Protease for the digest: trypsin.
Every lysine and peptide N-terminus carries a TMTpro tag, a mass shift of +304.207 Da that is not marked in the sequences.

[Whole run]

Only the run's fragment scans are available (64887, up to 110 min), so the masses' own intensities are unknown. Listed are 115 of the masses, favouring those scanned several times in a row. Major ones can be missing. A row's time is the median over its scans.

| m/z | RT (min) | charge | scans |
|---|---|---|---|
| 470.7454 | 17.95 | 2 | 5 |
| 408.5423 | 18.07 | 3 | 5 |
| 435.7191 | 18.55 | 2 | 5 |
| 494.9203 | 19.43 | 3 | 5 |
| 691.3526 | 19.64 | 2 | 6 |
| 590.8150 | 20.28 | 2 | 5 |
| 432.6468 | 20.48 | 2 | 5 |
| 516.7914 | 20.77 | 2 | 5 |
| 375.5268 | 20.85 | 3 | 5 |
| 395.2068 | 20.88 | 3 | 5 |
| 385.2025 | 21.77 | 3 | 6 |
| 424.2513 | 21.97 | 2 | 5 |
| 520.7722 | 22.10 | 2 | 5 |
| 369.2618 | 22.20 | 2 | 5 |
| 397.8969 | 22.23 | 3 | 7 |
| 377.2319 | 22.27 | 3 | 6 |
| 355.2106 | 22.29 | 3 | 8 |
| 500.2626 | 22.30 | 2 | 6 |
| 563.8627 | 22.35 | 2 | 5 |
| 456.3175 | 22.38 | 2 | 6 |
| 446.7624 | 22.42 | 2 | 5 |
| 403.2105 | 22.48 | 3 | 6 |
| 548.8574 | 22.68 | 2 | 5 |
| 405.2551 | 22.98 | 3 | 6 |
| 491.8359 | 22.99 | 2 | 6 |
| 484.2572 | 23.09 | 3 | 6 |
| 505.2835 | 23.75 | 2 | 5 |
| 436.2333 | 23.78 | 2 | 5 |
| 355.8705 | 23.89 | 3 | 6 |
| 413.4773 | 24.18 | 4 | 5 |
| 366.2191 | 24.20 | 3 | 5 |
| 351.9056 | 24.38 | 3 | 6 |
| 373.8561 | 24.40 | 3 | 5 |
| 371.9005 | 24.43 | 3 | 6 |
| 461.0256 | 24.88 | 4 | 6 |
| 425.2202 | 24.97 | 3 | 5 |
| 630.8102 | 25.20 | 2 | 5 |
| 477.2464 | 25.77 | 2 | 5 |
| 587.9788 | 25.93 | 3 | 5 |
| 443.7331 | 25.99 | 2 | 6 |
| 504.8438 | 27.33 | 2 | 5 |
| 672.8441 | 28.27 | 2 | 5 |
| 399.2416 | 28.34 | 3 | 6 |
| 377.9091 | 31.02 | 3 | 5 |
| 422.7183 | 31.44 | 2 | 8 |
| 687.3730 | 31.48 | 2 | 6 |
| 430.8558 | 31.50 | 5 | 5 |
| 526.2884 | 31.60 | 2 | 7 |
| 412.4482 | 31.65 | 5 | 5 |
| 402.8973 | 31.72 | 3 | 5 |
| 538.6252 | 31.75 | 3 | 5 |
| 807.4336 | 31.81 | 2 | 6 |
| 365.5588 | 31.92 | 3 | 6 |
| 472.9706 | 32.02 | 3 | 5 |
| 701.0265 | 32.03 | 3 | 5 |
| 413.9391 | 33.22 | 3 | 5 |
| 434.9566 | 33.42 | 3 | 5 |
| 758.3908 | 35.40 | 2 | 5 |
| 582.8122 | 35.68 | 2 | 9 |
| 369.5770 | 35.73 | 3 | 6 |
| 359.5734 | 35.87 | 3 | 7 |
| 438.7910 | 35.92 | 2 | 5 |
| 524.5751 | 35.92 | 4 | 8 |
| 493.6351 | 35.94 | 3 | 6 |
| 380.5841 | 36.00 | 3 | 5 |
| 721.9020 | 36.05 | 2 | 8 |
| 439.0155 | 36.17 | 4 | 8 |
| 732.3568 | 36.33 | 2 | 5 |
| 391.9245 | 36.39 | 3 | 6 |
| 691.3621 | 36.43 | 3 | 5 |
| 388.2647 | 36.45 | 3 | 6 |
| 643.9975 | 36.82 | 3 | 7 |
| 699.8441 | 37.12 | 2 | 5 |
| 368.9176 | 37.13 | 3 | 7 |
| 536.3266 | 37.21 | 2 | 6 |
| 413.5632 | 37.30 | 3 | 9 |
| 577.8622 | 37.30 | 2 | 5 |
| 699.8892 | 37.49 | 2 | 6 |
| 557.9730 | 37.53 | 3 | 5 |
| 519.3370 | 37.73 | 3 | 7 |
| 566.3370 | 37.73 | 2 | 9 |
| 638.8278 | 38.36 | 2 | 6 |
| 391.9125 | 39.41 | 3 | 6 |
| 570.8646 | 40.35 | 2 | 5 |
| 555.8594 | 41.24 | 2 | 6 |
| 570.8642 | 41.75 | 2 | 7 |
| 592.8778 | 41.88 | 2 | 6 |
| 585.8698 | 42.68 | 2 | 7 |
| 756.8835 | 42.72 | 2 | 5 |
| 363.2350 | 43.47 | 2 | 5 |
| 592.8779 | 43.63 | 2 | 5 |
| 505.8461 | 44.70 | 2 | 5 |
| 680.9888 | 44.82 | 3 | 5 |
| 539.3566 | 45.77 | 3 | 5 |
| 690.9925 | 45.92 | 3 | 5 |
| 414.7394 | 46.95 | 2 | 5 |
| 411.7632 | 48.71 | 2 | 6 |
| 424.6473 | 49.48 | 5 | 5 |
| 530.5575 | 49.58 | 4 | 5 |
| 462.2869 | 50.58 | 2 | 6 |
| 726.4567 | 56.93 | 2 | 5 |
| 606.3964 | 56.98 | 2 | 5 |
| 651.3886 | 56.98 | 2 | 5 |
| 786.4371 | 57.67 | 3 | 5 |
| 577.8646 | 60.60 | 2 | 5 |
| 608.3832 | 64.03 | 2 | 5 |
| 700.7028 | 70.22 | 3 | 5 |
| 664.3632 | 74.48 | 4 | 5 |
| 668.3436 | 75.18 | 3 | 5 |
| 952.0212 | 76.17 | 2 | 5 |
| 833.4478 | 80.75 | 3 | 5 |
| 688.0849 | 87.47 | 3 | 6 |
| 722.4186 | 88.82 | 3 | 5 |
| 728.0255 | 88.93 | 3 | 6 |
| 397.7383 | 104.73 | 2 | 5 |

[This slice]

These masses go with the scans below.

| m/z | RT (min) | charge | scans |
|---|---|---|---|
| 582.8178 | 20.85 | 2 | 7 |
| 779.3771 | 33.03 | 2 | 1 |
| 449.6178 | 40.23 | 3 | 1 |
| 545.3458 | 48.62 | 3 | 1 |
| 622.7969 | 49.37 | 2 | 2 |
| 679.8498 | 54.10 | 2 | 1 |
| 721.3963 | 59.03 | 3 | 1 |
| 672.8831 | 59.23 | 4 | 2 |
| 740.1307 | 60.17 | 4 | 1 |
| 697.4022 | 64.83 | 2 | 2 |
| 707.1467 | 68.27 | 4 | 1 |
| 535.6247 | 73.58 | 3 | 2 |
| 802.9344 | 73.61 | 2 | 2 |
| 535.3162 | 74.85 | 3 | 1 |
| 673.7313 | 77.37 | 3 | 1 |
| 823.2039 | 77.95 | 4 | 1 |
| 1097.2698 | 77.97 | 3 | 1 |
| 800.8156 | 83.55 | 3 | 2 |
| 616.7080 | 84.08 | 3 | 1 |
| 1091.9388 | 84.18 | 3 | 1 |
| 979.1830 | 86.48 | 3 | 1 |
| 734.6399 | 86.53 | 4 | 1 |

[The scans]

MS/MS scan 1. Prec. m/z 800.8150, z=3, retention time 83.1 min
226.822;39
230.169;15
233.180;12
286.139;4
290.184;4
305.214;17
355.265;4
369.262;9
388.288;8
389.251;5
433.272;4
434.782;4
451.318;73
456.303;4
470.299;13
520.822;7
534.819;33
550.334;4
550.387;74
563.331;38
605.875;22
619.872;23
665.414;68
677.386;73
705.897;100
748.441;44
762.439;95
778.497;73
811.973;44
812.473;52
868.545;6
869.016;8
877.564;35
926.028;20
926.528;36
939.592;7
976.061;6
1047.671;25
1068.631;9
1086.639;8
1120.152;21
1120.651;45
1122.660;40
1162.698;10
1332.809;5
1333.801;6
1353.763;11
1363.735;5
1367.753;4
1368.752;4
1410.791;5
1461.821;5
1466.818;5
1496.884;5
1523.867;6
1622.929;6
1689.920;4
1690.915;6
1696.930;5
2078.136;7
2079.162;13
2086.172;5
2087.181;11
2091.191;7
Possible sequences: {"KMAEGIDGLVLDVK": "99%"}
Peaks accounted for: 451.32 -> y1 | 550.39 -> y2 | 665.41 -> y3 | 778.50 -> y4 | 877.56 -> y5 | 1047.67 -> y7 | 1162.70 -> y8 | 1332.81 -> y10 | 369.26 -> b1^2+ | 434.78 -> b2^2+ | 939.59 -> b3 | 470.30 -> b3^2+ | 1068.63 -> b4 | 534.82 -> b4^2+ | 563.33 -> b5^2+ | 619.87 -> b6^2+ | 1353.76 -> b7 | 677.39 -> b7^2+ | 1410.79 -> b8 | 705.90 -> b8^2+ | 1523.87 -> b9 | 762.44 -> b9^2+ | 1622.93 -> b10 | 811.97 -> b10^2+ | 926.03 -> b12^2+ | 286.14 -> internal GID | 305.21 -> whole tag | 812.47 -> b10^2+ M+1 | 926.53 -> b12^2+ M+1 | 1333.80 -> y10 M+1

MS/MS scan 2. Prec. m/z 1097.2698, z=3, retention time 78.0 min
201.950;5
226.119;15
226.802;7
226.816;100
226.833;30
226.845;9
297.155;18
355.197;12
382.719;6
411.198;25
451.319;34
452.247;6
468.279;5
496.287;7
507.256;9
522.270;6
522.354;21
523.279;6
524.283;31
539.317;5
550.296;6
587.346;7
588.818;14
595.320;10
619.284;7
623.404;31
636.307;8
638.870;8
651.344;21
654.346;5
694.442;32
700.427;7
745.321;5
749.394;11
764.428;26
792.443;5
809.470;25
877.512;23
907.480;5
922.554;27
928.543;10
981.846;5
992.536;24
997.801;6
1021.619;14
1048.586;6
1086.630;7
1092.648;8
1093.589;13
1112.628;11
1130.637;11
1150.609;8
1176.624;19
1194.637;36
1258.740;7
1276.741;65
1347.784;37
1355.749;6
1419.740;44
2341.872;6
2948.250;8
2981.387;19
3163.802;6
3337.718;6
Possible sequences: {"M(+15.99)AQILDTTPQPAQNIAPSAVIDATAK": "99%"}
Peaks accounted for: 451.32 -> y1 | 522.35 -> y2 | 623.40 -> y3 | 694.44 -> y4 | 809.47 -> y5 | 922.55 -> y6 | 1021.62 -> y7 | 1092.65 -> y8 | 1276.74 -> y10 | 638.87 -> y10^2+ | 1347.78 -> y11 | 1048.59 -> y18^2+ | 452.25 -> b1 | 523.28 -> b2 | 651.34 -> b3 | 764.43 -> b4 | 877.51 -> b5 | 992.54 -> b6 | 1093.59 -> b7 | 1194.64 -> b8 | 1419.74 -> b10 | 792.44 -> y5-NH3 | 1258.74 -> y10-H2O | 587.35 -> b3-CH4SO | 700.43 -> b4-CH4SO | 928.54 -> b6-CH4SO | 1130.64 -> b8-CH4SO | 1176.62 -> b8-H2O | 1355.75 -> b10-CH4SO | 226.12 -> internal PQ | 297.16 -> internal QPA | 355.20 -> internal PSAV | 411.20 -> internal PAQN | 468.28 -> internal PSAVI | 522.27 -> internal PQPAQ | 524.28 -> internal PAQNI | 595.32 -> internal PAQNIA | 636.31 -> internal PQPAQN

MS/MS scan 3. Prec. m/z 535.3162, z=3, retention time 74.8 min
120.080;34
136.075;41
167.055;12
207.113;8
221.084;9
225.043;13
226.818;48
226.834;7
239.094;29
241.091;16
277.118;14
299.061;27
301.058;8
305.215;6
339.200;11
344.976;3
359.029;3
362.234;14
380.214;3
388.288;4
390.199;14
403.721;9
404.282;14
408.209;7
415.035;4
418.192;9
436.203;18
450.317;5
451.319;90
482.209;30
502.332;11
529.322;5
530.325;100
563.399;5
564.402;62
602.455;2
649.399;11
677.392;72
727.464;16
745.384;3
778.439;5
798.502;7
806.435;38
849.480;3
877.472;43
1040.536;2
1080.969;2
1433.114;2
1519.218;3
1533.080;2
Possible sequences: {"GPAFEAYLK": "99%"}
Peaks accounted for: 451.32 -> y1 | 564.40 -> y2 | 727.46 -> y3 | 798.50 -> y4 | 362.23 -> b1 | 530.33 -> b3 | 677.39 -> b4 | 806.44 -> b5 | 877.47 -> b6 | 1040.54 -> b7 | 502.33 -> a3 | 649.40 -> a4 | 778.44 -> a5 | 849.48 -> a6 | 277.12 -> internal FE | 120.08 -> imm F | 136.08 -> imm Y | 305.22 -> whole tag

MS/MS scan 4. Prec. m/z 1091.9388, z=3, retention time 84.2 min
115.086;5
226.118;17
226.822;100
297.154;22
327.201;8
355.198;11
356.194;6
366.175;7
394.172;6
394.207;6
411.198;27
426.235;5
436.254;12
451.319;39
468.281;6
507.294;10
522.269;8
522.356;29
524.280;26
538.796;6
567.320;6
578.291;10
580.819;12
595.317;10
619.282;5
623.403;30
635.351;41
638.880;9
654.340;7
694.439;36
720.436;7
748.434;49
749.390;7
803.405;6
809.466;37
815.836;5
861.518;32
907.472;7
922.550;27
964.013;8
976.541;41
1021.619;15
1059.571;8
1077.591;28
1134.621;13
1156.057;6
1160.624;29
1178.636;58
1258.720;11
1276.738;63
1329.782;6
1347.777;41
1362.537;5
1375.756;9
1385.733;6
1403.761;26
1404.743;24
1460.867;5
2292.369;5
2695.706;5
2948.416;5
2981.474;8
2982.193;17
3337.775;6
Compared with scan 2, the neutral mass is about 15.99 Da lighter. The peaks in common include scan 2's y3, y4, y5, y6, y7, y10, y10^2+ and y11. Shifted by that mass: scan 2's b1 to 436.25, b2 to 507.29, b3 to 635.35, b4 to 748.43, b5 to 861.52.
Possible sequences: {"MAQILDTTPQPAQNIAPSAVIDATAK": "99%"}
Peaks accounted for: 451.32 -> y1 | 522.36 -> y2 | 623.40 -> y3 | 694.44 -> y4 | 809.47 -> y5 | 922.55 -> y6 | 1021.62 -> y7 | 1276.74 -> y10 | 638.88 -> y10^2+ | 1347.78 -> y11 | 1460.87 -> y12 | 436.25 -> b1 | 507.29 -> b2 | 635.35 -> b3 | 748.43 -> b4 | 861.52 -> b5 | 976.54 -> b6 | 1077.59 -> b7 | 1178.64 -> b8 | 1403.76 -> b10 | 1258.72 -> y10-H2O | 1375.76 -> y24-NH3^2+ | 1059.57 -> b7-H2O | 1160.62 -> b8-H2O | 1385.73 -> b10-H2O | 720.44 -> a4 | 226.12 -> internal PQ | 297.15 -> internal QPA | 355.20 -> internal PSAV | 356.19 -> internal QNI | 394.21 -> internal PQPA | 411.20 -> internal PAQN | 468.28 -> internal PSAVI | 522.27 -> internal PQPAQ | 524.28 -> internal PAQNI | 595.32 -> internal PAQNIA

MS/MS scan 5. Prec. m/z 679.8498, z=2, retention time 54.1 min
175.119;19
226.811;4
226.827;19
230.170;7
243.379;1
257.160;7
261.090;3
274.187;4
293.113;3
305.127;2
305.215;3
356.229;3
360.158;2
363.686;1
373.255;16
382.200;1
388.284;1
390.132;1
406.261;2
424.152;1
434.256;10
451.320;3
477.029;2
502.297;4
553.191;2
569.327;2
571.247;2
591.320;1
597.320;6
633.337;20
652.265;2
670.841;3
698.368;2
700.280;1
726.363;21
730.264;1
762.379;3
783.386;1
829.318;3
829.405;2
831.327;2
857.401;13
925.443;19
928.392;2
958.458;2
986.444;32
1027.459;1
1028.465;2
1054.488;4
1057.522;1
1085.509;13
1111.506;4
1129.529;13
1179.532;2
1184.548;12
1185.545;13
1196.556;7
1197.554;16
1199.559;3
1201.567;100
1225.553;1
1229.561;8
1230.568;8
Possible sequences: {"EYEMEVVR": "99%"}
Peaks accounted for: 175.12 -> y1 | 274.19 -> y2 | 373.26 -> y3 | 502.30 -> y4 | 633.34 -> y5 | 762.38 -> y6 | 925.44 -> y7 | 434.26 -> b1 | 597.32 -> b2 | 726.36 -> b3 | 857.40 -> b4 | 986.44 -> b5 | 1085.51 -> b6 | 257.16 -> y2-NH3 | 356.23 -> y3-NH3 | 406.26 -> a1 | 569.33 -> a2 | 698.37 -> a3 | 829.41 -> a4 | 1057.52 -> a6 | 670.84 -> precursor-H2O^2+ | 261.09 -> internal EM | 293.11 -> internal YE | 360.16 -> internal MEV | 390.13 -> internal EME | 424.15 -> internal YEM | 553.19 -> internal YEME | 305.22 -> whole tag

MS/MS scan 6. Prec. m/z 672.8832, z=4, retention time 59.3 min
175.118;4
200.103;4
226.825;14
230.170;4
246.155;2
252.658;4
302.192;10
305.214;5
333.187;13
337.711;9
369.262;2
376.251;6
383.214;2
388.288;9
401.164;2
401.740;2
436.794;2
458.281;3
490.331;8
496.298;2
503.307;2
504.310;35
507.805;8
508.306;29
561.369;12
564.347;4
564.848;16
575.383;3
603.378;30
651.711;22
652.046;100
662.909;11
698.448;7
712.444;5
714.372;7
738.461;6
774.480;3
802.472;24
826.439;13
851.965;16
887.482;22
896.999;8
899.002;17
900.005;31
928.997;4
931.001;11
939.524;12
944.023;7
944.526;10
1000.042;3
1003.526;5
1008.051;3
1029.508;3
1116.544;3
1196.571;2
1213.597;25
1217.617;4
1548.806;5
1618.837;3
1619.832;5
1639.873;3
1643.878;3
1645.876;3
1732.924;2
Possible sequences: {"AQVAQIAGKPSSEVSMIHAR": "99%"}
Peaks accounted for: 175.12 -> y1 | 246.16 -> y2 | 383.21 -> y3 | 496.30 -> y4 | 714.37 -> y6 | 1029.51 -> y9 | 1116.54 -> y10 | 1213.60 -> y11 | 851.97 -> y13^2+ | 887.48 -> y14^2+ | 944.02 -> y15^2+ | 1008.05 -> y16^2+ | 376.25 -> b1 | 504.31 -> b2 | 603.38 -> b3 | 802.47 -> b5 | 738.46 -> b9^2+ | 1196.57 -> y11-NH3 | 575.38 -> a3 | 774.48 -> a5 | 401.16 -> internal PSSE | 561.37 -> internal AGK | 305.21 -> whole tag | 944.53 -> y15^2+ M+1

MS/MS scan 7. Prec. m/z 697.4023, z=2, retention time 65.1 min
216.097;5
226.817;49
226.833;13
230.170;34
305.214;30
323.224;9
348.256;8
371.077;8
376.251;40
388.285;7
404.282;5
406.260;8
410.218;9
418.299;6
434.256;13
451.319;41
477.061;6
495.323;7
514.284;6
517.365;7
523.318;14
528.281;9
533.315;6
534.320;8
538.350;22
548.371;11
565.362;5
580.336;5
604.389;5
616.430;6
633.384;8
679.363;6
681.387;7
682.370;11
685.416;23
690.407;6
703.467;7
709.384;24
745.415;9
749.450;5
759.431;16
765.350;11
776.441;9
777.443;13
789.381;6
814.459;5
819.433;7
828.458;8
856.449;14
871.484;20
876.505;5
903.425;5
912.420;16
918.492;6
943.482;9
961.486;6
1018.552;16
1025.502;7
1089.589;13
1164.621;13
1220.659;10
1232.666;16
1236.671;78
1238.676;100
Possible sequences: {"AFGEFSK": "99%"}
Peaks accounted for: 451.32 -> y1 | 538.35 -> y2 | 685.42 -> y3 | 814.46 -> y4 | 871.48 -> y5 | 1018.55 -> y6 | 376.25 -> b1 | 523.32 -> b2 | 580.34 -> b3 | 709.38 -> b4 | 856.45 -> b5 | 943.48 -> b6 | 348.26 -> a1 | 495.32 -> a2 | 681.39 -> a4 | 828.46 -> a5 | 305.21 -> whole tag

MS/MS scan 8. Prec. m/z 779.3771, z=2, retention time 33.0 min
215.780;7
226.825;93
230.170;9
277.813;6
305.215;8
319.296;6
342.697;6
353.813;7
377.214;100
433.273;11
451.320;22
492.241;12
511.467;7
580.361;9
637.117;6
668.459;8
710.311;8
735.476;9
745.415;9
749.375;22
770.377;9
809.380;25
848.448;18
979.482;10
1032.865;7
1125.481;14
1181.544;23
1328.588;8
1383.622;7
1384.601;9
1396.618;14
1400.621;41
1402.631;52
Possible sequences: {"QGGSDVMSN(+0.98)TTR": "99%"}
Peaks accounted for: 377.21 -> y3 | 492.24 -> y4 | 710.31 -> y6 | 809.38 -> y7 | 1125.48 -> y11 | 433.27 -> b1 | 749.38 -> b5 | 848.45 -> b6 | 979.48 -> b7 | 1181.54 -> b9 | 1383.62 -> b11 | 770.38 -> precursor-H2O^2+ | 305.22 -> whole tag

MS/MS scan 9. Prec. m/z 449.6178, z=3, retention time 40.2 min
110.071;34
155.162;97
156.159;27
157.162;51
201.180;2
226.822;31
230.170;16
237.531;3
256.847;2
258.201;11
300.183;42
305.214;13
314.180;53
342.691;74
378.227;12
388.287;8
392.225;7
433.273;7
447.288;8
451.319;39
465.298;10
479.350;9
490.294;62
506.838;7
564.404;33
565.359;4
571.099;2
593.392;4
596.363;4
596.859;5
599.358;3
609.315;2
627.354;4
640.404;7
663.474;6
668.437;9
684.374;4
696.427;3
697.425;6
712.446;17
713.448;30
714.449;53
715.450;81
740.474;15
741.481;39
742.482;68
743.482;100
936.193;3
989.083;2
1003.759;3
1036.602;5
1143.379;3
Possible sequences: {"AGGHGVLK": "99%"}
Peaks accounted for: 451.32 -> y1 | 564.40 -> y2 | 663.47 -> y3 | 433.27 -> b2 | 490.29 -> b3 | 627.35 -> b4 | 314.18 -> b4^2+ | 684.37 -> b5 | 342.69 -> b5^2+ | 392.23 -> b6^2+ | 599.36 -> a4 | 110.07 -> imm H | 305.21 -> whole tag

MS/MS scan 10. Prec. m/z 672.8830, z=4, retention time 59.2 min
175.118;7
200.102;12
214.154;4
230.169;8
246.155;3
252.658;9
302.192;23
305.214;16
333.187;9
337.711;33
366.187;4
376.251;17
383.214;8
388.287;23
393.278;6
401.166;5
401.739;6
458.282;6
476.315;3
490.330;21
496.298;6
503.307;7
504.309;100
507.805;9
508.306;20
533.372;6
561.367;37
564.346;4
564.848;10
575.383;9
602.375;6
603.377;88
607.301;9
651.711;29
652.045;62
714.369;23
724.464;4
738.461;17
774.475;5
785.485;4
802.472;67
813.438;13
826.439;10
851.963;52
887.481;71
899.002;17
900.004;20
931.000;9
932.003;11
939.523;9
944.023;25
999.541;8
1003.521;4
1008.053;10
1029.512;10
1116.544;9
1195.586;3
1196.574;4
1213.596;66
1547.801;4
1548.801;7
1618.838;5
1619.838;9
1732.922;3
The same precursor as scan 6 and at about the same time. Recurring here: that scan's y6, y9, y10, y11, y13^2+, y14^2+, y15^2+ and y16^2+.
Possible sequences: {"AQVAQIAGKPSSEVSMIHAR": "99%"}
Peaks accounted for: 175.12 -> y1 | 246.16 -> y2 | 383.21 -> y3 | 496.30 -> y4 | 714.37 -> y6 | 813.44 -> y7 | 1029.51 -> y9 | 1116.54 -> y10 | 1213.60 -> y11 | 607.30 -> y11^2+ | 851.96 -> y13^2+ | 887.48 -> y14^2+ | 944.02 -> y15^2+ | 1008.05 -> y16^2+ | 376.25 -> b1 | 504.31 -> b2 | 603.38 -> b3 | 802.47 -> b5 | 738.46 -> b9^2+ | 366.19 -> y3-NH3 | 1195.59 -> y11-H2O | 1196.57 -> y11-NH3 | 999.54 -> y16-NH3^2+ | 476.32 -> a2 | 575.38 -> a3 | 774.48 -> a5 | 200.10 -> internal AQ | 401.17 -> internal PSSE | 490.33 -> internal GK | 561.37 -> internal AGK | 305.21 -> whole tag

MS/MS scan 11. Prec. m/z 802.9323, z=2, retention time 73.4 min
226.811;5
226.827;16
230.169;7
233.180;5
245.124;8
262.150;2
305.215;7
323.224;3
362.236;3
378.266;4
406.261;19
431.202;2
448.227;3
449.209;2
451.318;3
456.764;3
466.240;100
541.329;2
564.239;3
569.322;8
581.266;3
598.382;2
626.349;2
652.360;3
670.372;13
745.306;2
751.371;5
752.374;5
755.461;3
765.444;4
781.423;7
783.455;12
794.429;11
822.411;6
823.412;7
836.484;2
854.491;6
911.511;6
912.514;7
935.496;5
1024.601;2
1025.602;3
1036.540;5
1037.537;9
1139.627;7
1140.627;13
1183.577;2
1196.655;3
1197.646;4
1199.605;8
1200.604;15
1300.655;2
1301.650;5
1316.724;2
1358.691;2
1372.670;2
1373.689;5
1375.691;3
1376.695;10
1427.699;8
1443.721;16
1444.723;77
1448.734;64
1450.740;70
Possible sequences: {"TYTIAGLDGFSR": "99%"}
Peaks accounted for: 262.15 -> y2 | 466.24 -> y4 | 581.27 -> y5 | 751.37 -> y7 | 822.41 -> y8 | 935.50 -> y9 | 1036.54 -> y10 | 1199.61 -> y11 | 406.26 -> b1 | 569.32 -> b2 | 670.37 -> b3 | 783.46 -> b4 | 854.49 -> b5 | 911.51 -> b6 | 1024.60 -> b7 | 1139.63 -> b8 | 1196.66 -> b9 | 245.12 -> y2-NH3 | 448.23 -> y4-H2O | 449.21 -> y4-NH3 | 564.24 -> y5-NH3 | 652.36 -> b3-H2O | 765.44 -> b4-H2O | 836.48 -> b5-H2O | 378.27 -> a1 | 541.33 -> a2 | 755.46 -> a4 | 794.43 -> precursor-NH3^2+ | 305.22 -> whole tag | 912.51 -> b6 M+1 | 1025.60 -> b7 M+1

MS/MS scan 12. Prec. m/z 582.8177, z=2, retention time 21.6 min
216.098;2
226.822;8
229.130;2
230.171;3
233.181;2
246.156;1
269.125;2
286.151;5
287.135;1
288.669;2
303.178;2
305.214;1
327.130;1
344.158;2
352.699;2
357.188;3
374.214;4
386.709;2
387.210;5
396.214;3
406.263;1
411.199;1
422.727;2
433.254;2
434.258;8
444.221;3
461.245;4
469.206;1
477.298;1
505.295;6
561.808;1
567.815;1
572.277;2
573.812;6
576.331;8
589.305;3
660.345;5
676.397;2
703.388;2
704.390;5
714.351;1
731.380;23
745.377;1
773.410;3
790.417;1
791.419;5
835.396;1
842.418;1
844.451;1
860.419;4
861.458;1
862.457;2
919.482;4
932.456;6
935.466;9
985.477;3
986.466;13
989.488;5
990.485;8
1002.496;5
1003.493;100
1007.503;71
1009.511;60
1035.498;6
Possible sequences: {"EAAQSAGAR": "99%"}
Peaks accounted for: 246.16 -> y2 | 303.18 -> y3 | 374.21 -> y4 | 461.25 -> y5 | 589.31 -> y6 | 660.35 -> y7 | 731.38 -> y8 | 434.26 -> b1 | 505.30 -> b2 | 576.33 -> b3 | 704.39 -> b4 | 791.42 -> b5 | 862.46 -> b6 | 919.48 -> b7 | 229.13 -> y2-NH3 | 286.15 -> y3-NH3 | 357.19 -> y4-NH3 | 444.22 -> y5-NH3 | 572.28 -> y6-NH3 | 714.35 -> y8-NH3 | 773.41 -> b5-H2O | 844.45 -> b6-H2O | 406.26 -> a1 | 477.30 -> a2 | 676.40 -> a4 | 573.81 -> precursor-H2O^2+ | 216.10 -> internal SAG | 269.13 -> internal AQS-H2O | 287.14 -> internal AQS | 344.16 -> internal QSAG | 305.21 -> whole tag

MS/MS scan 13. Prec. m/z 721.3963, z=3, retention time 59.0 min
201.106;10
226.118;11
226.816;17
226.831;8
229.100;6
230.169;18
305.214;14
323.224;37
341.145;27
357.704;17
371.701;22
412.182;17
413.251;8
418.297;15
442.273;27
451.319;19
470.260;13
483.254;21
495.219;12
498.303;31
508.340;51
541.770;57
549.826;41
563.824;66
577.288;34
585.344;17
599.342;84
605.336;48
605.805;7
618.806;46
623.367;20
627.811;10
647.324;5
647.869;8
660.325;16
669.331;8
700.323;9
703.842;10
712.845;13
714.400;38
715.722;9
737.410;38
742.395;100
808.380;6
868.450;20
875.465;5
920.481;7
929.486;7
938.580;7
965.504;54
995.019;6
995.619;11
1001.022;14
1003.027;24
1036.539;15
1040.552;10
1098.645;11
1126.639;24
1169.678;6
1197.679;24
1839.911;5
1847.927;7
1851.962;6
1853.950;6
Possible sequences: no peptide assigned

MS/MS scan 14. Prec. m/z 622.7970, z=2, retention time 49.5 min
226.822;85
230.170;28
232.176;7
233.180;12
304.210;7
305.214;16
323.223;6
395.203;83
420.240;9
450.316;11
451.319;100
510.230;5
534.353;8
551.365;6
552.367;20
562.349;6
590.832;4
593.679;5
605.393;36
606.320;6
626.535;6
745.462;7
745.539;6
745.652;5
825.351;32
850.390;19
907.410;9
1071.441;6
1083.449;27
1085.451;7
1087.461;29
Possible sequences: {"DWEDGYR": "98%"}
Peaks accounted for: 395.20 -> y3 | 510.23 -> y4 | 825.35 -> y6 | 420.24 -> b1 | 606.32 -> b2 | 850.39 -> b4 | 907.41 -> b5 | 305.21 -> whole tag

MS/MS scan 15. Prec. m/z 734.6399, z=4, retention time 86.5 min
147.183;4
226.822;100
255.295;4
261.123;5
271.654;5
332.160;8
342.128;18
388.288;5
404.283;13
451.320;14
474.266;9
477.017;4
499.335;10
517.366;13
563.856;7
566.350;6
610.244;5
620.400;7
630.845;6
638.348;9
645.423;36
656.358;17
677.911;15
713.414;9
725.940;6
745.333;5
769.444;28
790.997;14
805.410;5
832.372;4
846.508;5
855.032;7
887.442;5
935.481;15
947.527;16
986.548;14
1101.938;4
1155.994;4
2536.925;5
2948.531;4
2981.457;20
Possible sequences: {"SYTLPSLPYAYDALEPHFDK": "90%"}
Peaks accounted for: 451.32 -> y1 | 566.35 -> y2 | 713.41 -> y3 | 947.53 -> y5 | 474.27 -> y5^2+ | 630.85 -> y8^2+ | 805.41 -> y11^2+ | 935.48 -> y13^2+ | 656.36 -> b3 | 769.44 -> b4 | 638.35 -> b3-H2O | 332.16 -> internal PYA

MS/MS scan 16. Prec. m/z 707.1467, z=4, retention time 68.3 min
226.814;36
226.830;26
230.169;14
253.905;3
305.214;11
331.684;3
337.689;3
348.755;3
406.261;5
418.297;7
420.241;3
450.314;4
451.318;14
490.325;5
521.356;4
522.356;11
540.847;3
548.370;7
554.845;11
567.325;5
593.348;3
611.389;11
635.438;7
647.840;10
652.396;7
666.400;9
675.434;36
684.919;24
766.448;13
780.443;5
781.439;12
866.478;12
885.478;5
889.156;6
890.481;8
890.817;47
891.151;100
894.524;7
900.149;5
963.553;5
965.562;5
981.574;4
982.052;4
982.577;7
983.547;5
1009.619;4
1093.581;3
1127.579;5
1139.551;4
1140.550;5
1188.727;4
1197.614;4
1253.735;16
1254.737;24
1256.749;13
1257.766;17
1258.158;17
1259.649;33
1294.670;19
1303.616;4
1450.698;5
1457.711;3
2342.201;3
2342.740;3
Possible sequences: {"IKEELFYPSNEEKMR": "99%"}
Peaks accounted for: 1197.61 -> y7 | 1294.67 -> y8 | 647.84 -> y8^2+ | 1457.71 -> y9 | 418.30 -> b1 | 490.33 -> b3^2+ | 554.85 -> b4^2+ | 611.39 -> b5^2+ | 684.92 -> b6^2+ | 766.45 -> b7^2+ | 305.21 -> whole tag

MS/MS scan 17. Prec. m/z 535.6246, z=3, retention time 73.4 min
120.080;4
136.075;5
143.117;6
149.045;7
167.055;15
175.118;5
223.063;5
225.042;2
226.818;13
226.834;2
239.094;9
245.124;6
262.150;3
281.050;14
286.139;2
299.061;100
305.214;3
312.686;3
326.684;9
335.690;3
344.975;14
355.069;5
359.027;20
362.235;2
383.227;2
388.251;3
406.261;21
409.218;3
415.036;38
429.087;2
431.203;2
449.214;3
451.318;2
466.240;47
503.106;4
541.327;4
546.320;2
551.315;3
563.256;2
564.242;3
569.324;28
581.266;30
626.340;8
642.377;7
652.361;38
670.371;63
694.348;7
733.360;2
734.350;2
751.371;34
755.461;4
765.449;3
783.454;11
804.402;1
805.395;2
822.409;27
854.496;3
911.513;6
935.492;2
Same neutral mass as scan 11, at another charge and at about the same time. Shared peaks include scan 11's b5, b6, y2, y4, y5, y7, y8 and y9.
Possible sequences: {"TYTIAGLDGFSR": "99%"}
Peaks accounted for: 175.12 -> y1 | 262.15 -> y2 | 409.22 -> y3 | 466.24 -> y4 | 581.27 -> y5 | 694.35 -> y6 | 751.37 -> y7 | 822.41 -> y8 | 935.49 -> y9 | 406.26 -> b1 | 569.32 -> b2 | 670.37 -> b3 | 783.45 -> b4 | 854.50 -> b5 | 911.51 -> b6 | 245.12 -> y2-NH3 | 449.21 -> y4-NH3 | 563.26 -> y5-H2O | 564.24 -> y5-NH3 | 733.36 -> y7-H2O | 734.35 -> y7-NH3 | 804.40 -> y8-H2O | 551.32 -> b2-H2O | 652.36 -> b3-H2O | 765.45 -> b4-H2O | 541.33 -> a2 | 642.38 -> a3 | 755.46 -> a4 | 286.14 -> internal GLD | 120.08 -> imm F | 136.08 -> imm Y | 305.21 -> whole tag

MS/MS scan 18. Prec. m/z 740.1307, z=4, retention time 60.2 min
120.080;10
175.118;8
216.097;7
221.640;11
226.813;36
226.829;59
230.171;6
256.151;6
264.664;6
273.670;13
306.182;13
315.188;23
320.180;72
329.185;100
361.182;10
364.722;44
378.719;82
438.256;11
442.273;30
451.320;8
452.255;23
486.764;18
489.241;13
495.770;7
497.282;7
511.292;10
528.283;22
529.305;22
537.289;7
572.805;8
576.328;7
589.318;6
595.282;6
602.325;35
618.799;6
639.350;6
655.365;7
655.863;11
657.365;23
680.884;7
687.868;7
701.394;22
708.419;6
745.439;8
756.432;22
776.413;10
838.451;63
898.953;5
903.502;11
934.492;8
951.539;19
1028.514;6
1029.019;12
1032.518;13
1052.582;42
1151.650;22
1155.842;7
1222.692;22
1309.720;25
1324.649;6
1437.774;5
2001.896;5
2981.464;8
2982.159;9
Possible sequences: {"HSQVFSTAEDNQSAVTIHVLQGER": "99%"}
Peaks accounted for: 175.12 -> y1 | 361.18 -> y3 | 489.24 -> y4 | 602.33 -> y5 | 701.39 -> y6 | 838.45 -> y7 | 951.54 -> y8 | 1052.58 -> y9 | 1151.65 -> y10 | 576.33 -> y10^2+ | 1222.69 -> y11 | 1309.72 -> y12 | 655.37 -> y12^2+ | 1437.77 -> y13 | 776.41 -> y14^2+ | 442.27 -> b1 | 221.64 -> b1^2+ | 529.31 -> b2 | 657.37 -> b3 | 329.19 -> b3^2+ | 756.43 -> b4 | 378.72 -> b4^2+ | 903.50 -> b5 | 452.26 -> b5^2+ | 495.77 -> b6^2+ | 511.29 -> b2-H2O | 256.15 -> b2-H2O^2+ | 639.35 -> b3-H2O | 320.18 -> b3-H2O^2+ | 486.76 -> b6-H2O^2+ | 537.29 -> b7-H2O^2+ | 572.81 -> b8-H2O^2+ | 216.10 -> internal SQ | 120.08 -> imm F | 655.86 -> y12^2+ M+1

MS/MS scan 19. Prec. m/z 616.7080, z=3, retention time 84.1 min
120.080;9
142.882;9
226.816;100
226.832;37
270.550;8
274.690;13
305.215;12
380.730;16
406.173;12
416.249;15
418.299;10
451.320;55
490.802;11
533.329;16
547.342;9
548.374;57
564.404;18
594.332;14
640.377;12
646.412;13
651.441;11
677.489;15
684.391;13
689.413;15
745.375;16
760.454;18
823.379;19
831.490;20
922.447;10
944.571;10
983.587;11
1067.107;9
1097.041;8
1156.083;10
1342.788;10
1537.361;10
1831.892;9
Possible sequences: {"LDLNALNELPK": "99%"}
Peaks accounted for: 451.32 -> y1 | 548.37 -> y2 | 274.69 -> y2^2+ | 418.30 -> b1 | 533.33 -> b2 | 646.41 -> b3 | 760.45 -> b4 | 831.49 -> b5 | 944.57 -> b6 | 305.22 -> whole tag

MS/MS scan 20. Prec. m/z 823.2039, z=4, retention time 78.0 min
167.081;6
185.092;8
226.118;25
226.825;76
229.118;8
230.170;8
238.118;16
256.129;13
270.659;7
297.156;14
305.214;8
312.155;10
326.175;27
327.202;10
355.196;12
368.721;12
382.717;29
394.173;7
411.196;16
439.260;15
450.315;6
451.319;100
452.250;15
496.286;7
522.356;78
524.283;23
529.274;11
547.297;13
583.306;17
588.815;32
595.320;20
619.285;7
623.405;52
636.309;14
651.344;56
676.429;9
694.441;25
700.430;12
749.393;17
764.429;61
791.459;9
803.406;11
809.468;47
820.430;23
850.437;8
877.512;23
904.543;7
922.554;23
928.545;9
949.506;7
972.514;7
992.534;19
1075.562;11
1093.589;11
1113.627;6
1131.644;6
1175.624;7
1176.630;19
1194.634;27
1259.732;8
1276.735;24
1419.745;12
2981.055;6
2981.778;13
Same neutral mass as scan 2, in a different charge state and at about the same time. Shared peaks include scan 2's b10, y1, y2, y3, y4, y5, y6 and y10.
Possible sequences: {"M(+15.99)AQILDTTPQPAQNIAPSAVIDATAK": "99%"}
Peaks accounted for: 451.32 -> y1 | 522.36 -> y2 | 623.41 -> y3 | 694.44 -> y4 | 809.47 -> y5 | 922.55 -> y6 | 1276.74 -> y10 | 452.25 -> b1 | 651.34 -> b3 | 764.43 -> b4 | 877.51 -> b5 | 992.53 -> b6 | 1093.59 -> b7 | 1194.63 -> b8 | 1419.75 -> b10 | 676.43 -> y4-H2O | 791.46 -> y5-H2O | 904.54 -> y6-H2O | 700.43 -> b4-CH4SO | 928.55 -> b6-CH4SO | 1176.63 -> b8-H2O | 167.08 -> internal PS-H2O | 185.09 -> internal PS | 226.12 -> internal PQ | 229.12 -> internal LD | 238.12 -> internal APS-H2O | 256.13 -> internal APS | 297.16 -> internal QPA | 355.20 -> internal PSAV | 411.20 -> internal PAQN | 524.28 -> internal PAQNI | 583.31 -> internal PSAVID | 595.32 -> internal PAQNIA | 636.31 -> internal PQPAQN | 305.21 -> whole tag

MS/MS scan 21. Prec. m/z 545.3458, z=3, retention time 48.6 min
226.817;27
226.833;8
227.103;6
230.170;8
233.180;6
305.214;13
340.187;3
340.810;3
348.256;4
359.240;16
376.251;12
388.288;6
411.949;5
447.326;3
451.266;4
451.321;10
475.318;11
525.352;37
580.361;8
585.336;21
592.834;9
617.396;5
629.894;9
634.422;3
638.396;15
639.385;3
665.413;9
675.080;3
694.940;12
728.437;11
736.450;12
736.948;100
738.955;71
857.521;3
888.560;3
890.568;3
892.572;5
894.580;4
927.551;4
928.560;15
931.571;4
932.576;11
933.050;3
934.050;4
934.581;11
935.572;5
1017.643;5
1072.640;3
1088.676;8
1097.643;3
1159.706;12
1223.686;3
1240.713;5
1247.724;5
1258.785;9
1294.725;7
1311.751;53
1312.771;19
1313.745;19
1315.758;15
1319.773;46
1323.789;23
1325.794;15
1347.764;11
Possible sequences: {"AVAAKPELAR": "99%"}
Peaks accounted for: 359.24 -> y3 | 585.34 -> y5 | 1017.64 -> y6 | 1088.68 -> y7 | 1159.71 -> y8 | 580.36 -> y8^2+ | 1258.79 -> y9 | 629.89 -> y9^2+ | 376.25 -> b1 | 475.32 -> b2 | 617.40 -> b4 | 525.35 -> b5^2+ | 638.40 -> b7^2+ | 694.94 -> b8^2+ | 348.26 -> a1 | 447.33 -> a2 | 340.19 -> internal PEL | 305.21 -> whole tag

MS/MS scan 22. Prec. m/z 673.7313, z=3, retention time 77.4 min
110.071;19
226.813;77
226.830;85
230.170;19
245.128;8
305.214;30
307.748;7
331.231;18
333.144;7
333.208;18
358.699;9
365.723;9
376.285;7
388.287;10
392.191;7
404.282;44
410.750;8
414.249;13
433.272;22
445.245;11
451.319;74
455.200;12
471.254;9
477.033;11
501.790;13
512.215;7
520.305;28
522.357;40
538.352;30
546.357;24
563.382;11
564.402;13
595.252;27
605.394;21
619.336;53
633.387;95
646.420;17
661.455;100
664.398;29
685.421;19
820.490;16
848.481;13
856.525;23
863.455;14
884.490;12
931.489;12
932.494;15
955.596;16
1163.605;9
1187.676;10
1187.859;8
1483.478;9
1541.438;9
Possible sequences: {"QSLPPMEGTLPLK": "99%"}
Peaks accounted for: 451.32 -> y1 | 564.40 -> y2 | 661.46 -> y3 | 331.23 -> y3^2+ | 433.27 -> b1 | 520.31 -> b2 | 633.39 -> b3 | 605.39 -> a3 | 512.22 -> internal PPMEG | 305.21 -> whole tag

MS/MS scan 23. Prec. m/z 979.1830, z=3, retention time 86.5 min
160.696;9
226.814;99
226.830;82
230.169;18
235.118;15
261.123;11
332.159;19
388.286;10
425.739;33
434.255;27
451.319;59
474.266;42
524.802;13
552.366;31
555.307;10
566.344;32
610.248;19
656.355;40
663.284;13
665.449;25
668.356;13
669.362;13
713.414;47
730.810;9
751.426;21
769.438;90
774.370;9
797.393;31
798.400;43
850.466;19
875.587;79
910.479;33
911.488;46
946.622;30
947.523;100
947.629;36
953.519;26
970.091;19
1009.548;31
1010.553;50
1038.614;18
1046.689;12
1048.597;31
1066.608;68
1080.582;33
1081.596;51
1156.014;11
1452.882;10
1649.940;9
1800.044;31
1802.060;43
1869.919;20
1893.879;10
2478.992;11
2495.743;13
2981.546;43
The same neutral mass as scan 15, in a different charge state and at about the same time. Recurring here: scan 15's b3, b4, y1, y2, y3, y5 and y5^2+.
Possible sequences: {"SYTLPSLPYAYDALEPHFDK": "99%"}
Peaks accounted for: 451.32 -> y1 | 566.34 -> y2 | 713.41 -> y3 | 850.47 -> y4 | 425.74 -> y4^2+ | 947.52 -> y5 | 474.27 -> y5^2+ | 1869.92 -> y13 | 555.31 -> b2 | 656.36 -> b3 | 769.44 -> b4 | 953.52 -> b6 | 1066.61 -> b7 | 751.43 -> b4-H2O | 1048.60 -> b7-H2O | 1038.61 -> a7 | 332.16 -> internal PYA | 610.25 -> internal PYAYD
Probably mixed in: EAYELVAPILTK, charge 2, m/z 978.09; its peaks: 552.37 -> y2 | 665.45 -> y3 | 668.36 -> b3 | 797.39 -> b4 | 875.59 -> y5 | 910.48 -> b5 | 946.62 -> y6 | 1009.55 -> b6 | 1080.58 -> b7

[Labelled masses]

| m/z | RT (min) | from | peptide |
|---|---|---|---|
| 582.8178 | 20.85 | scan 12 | EAAQSAGAR |
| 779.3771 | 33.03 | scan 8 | QGGSDVMSN(+0.98)TTR |
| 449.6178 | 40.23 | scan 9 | AGGHGVLK |
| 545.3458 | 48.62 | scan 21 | AVAAKPELAR |
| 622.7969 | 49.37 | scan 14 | DWEDGYR |
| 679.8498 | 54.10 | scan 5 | EYEMEVVR |
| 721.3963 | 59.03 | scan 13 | unknown |
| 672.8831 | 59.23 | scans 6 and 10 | AQVAQIAGKPSSEVSMIHAR |
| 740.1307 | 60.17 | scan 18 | HSQVFSTAEDNQSAVTIHVLQGER |
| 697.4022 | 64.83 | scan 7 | AFGEFSK |
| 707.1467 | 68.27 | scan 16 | IKEELFYPSNEEKMR |
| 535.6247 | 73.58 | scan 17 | TYTIAGLDGFSR |
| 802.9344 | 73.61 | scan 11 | TYTIAGLDGFSR |
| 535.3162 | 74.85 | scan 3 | GPAFEAYLK |
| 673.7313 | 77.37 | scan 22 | QSLPPMEGTLPLK |
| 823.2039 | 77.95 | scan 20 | M(+15.99)AQILDTTPQPAQNIAPSAVIDATAK |
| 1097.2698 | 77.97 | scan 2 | M(+15.99)AQILDTTPQPAQNIAPSAVIDATAK |
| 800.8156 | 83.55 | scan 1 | KMAEGIDGLVLDVK |
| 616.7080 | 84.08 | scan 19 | LDLNALNELPK |
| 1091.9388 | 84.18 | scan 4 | MAQILDTTPQPAQNIAPSAVIDATAK |
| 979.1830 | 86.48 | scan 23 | SYTLPSLPYAYDALEPHFDK |
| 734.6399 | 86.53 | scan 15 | SYTLPSLPYAYDALEPHFDK |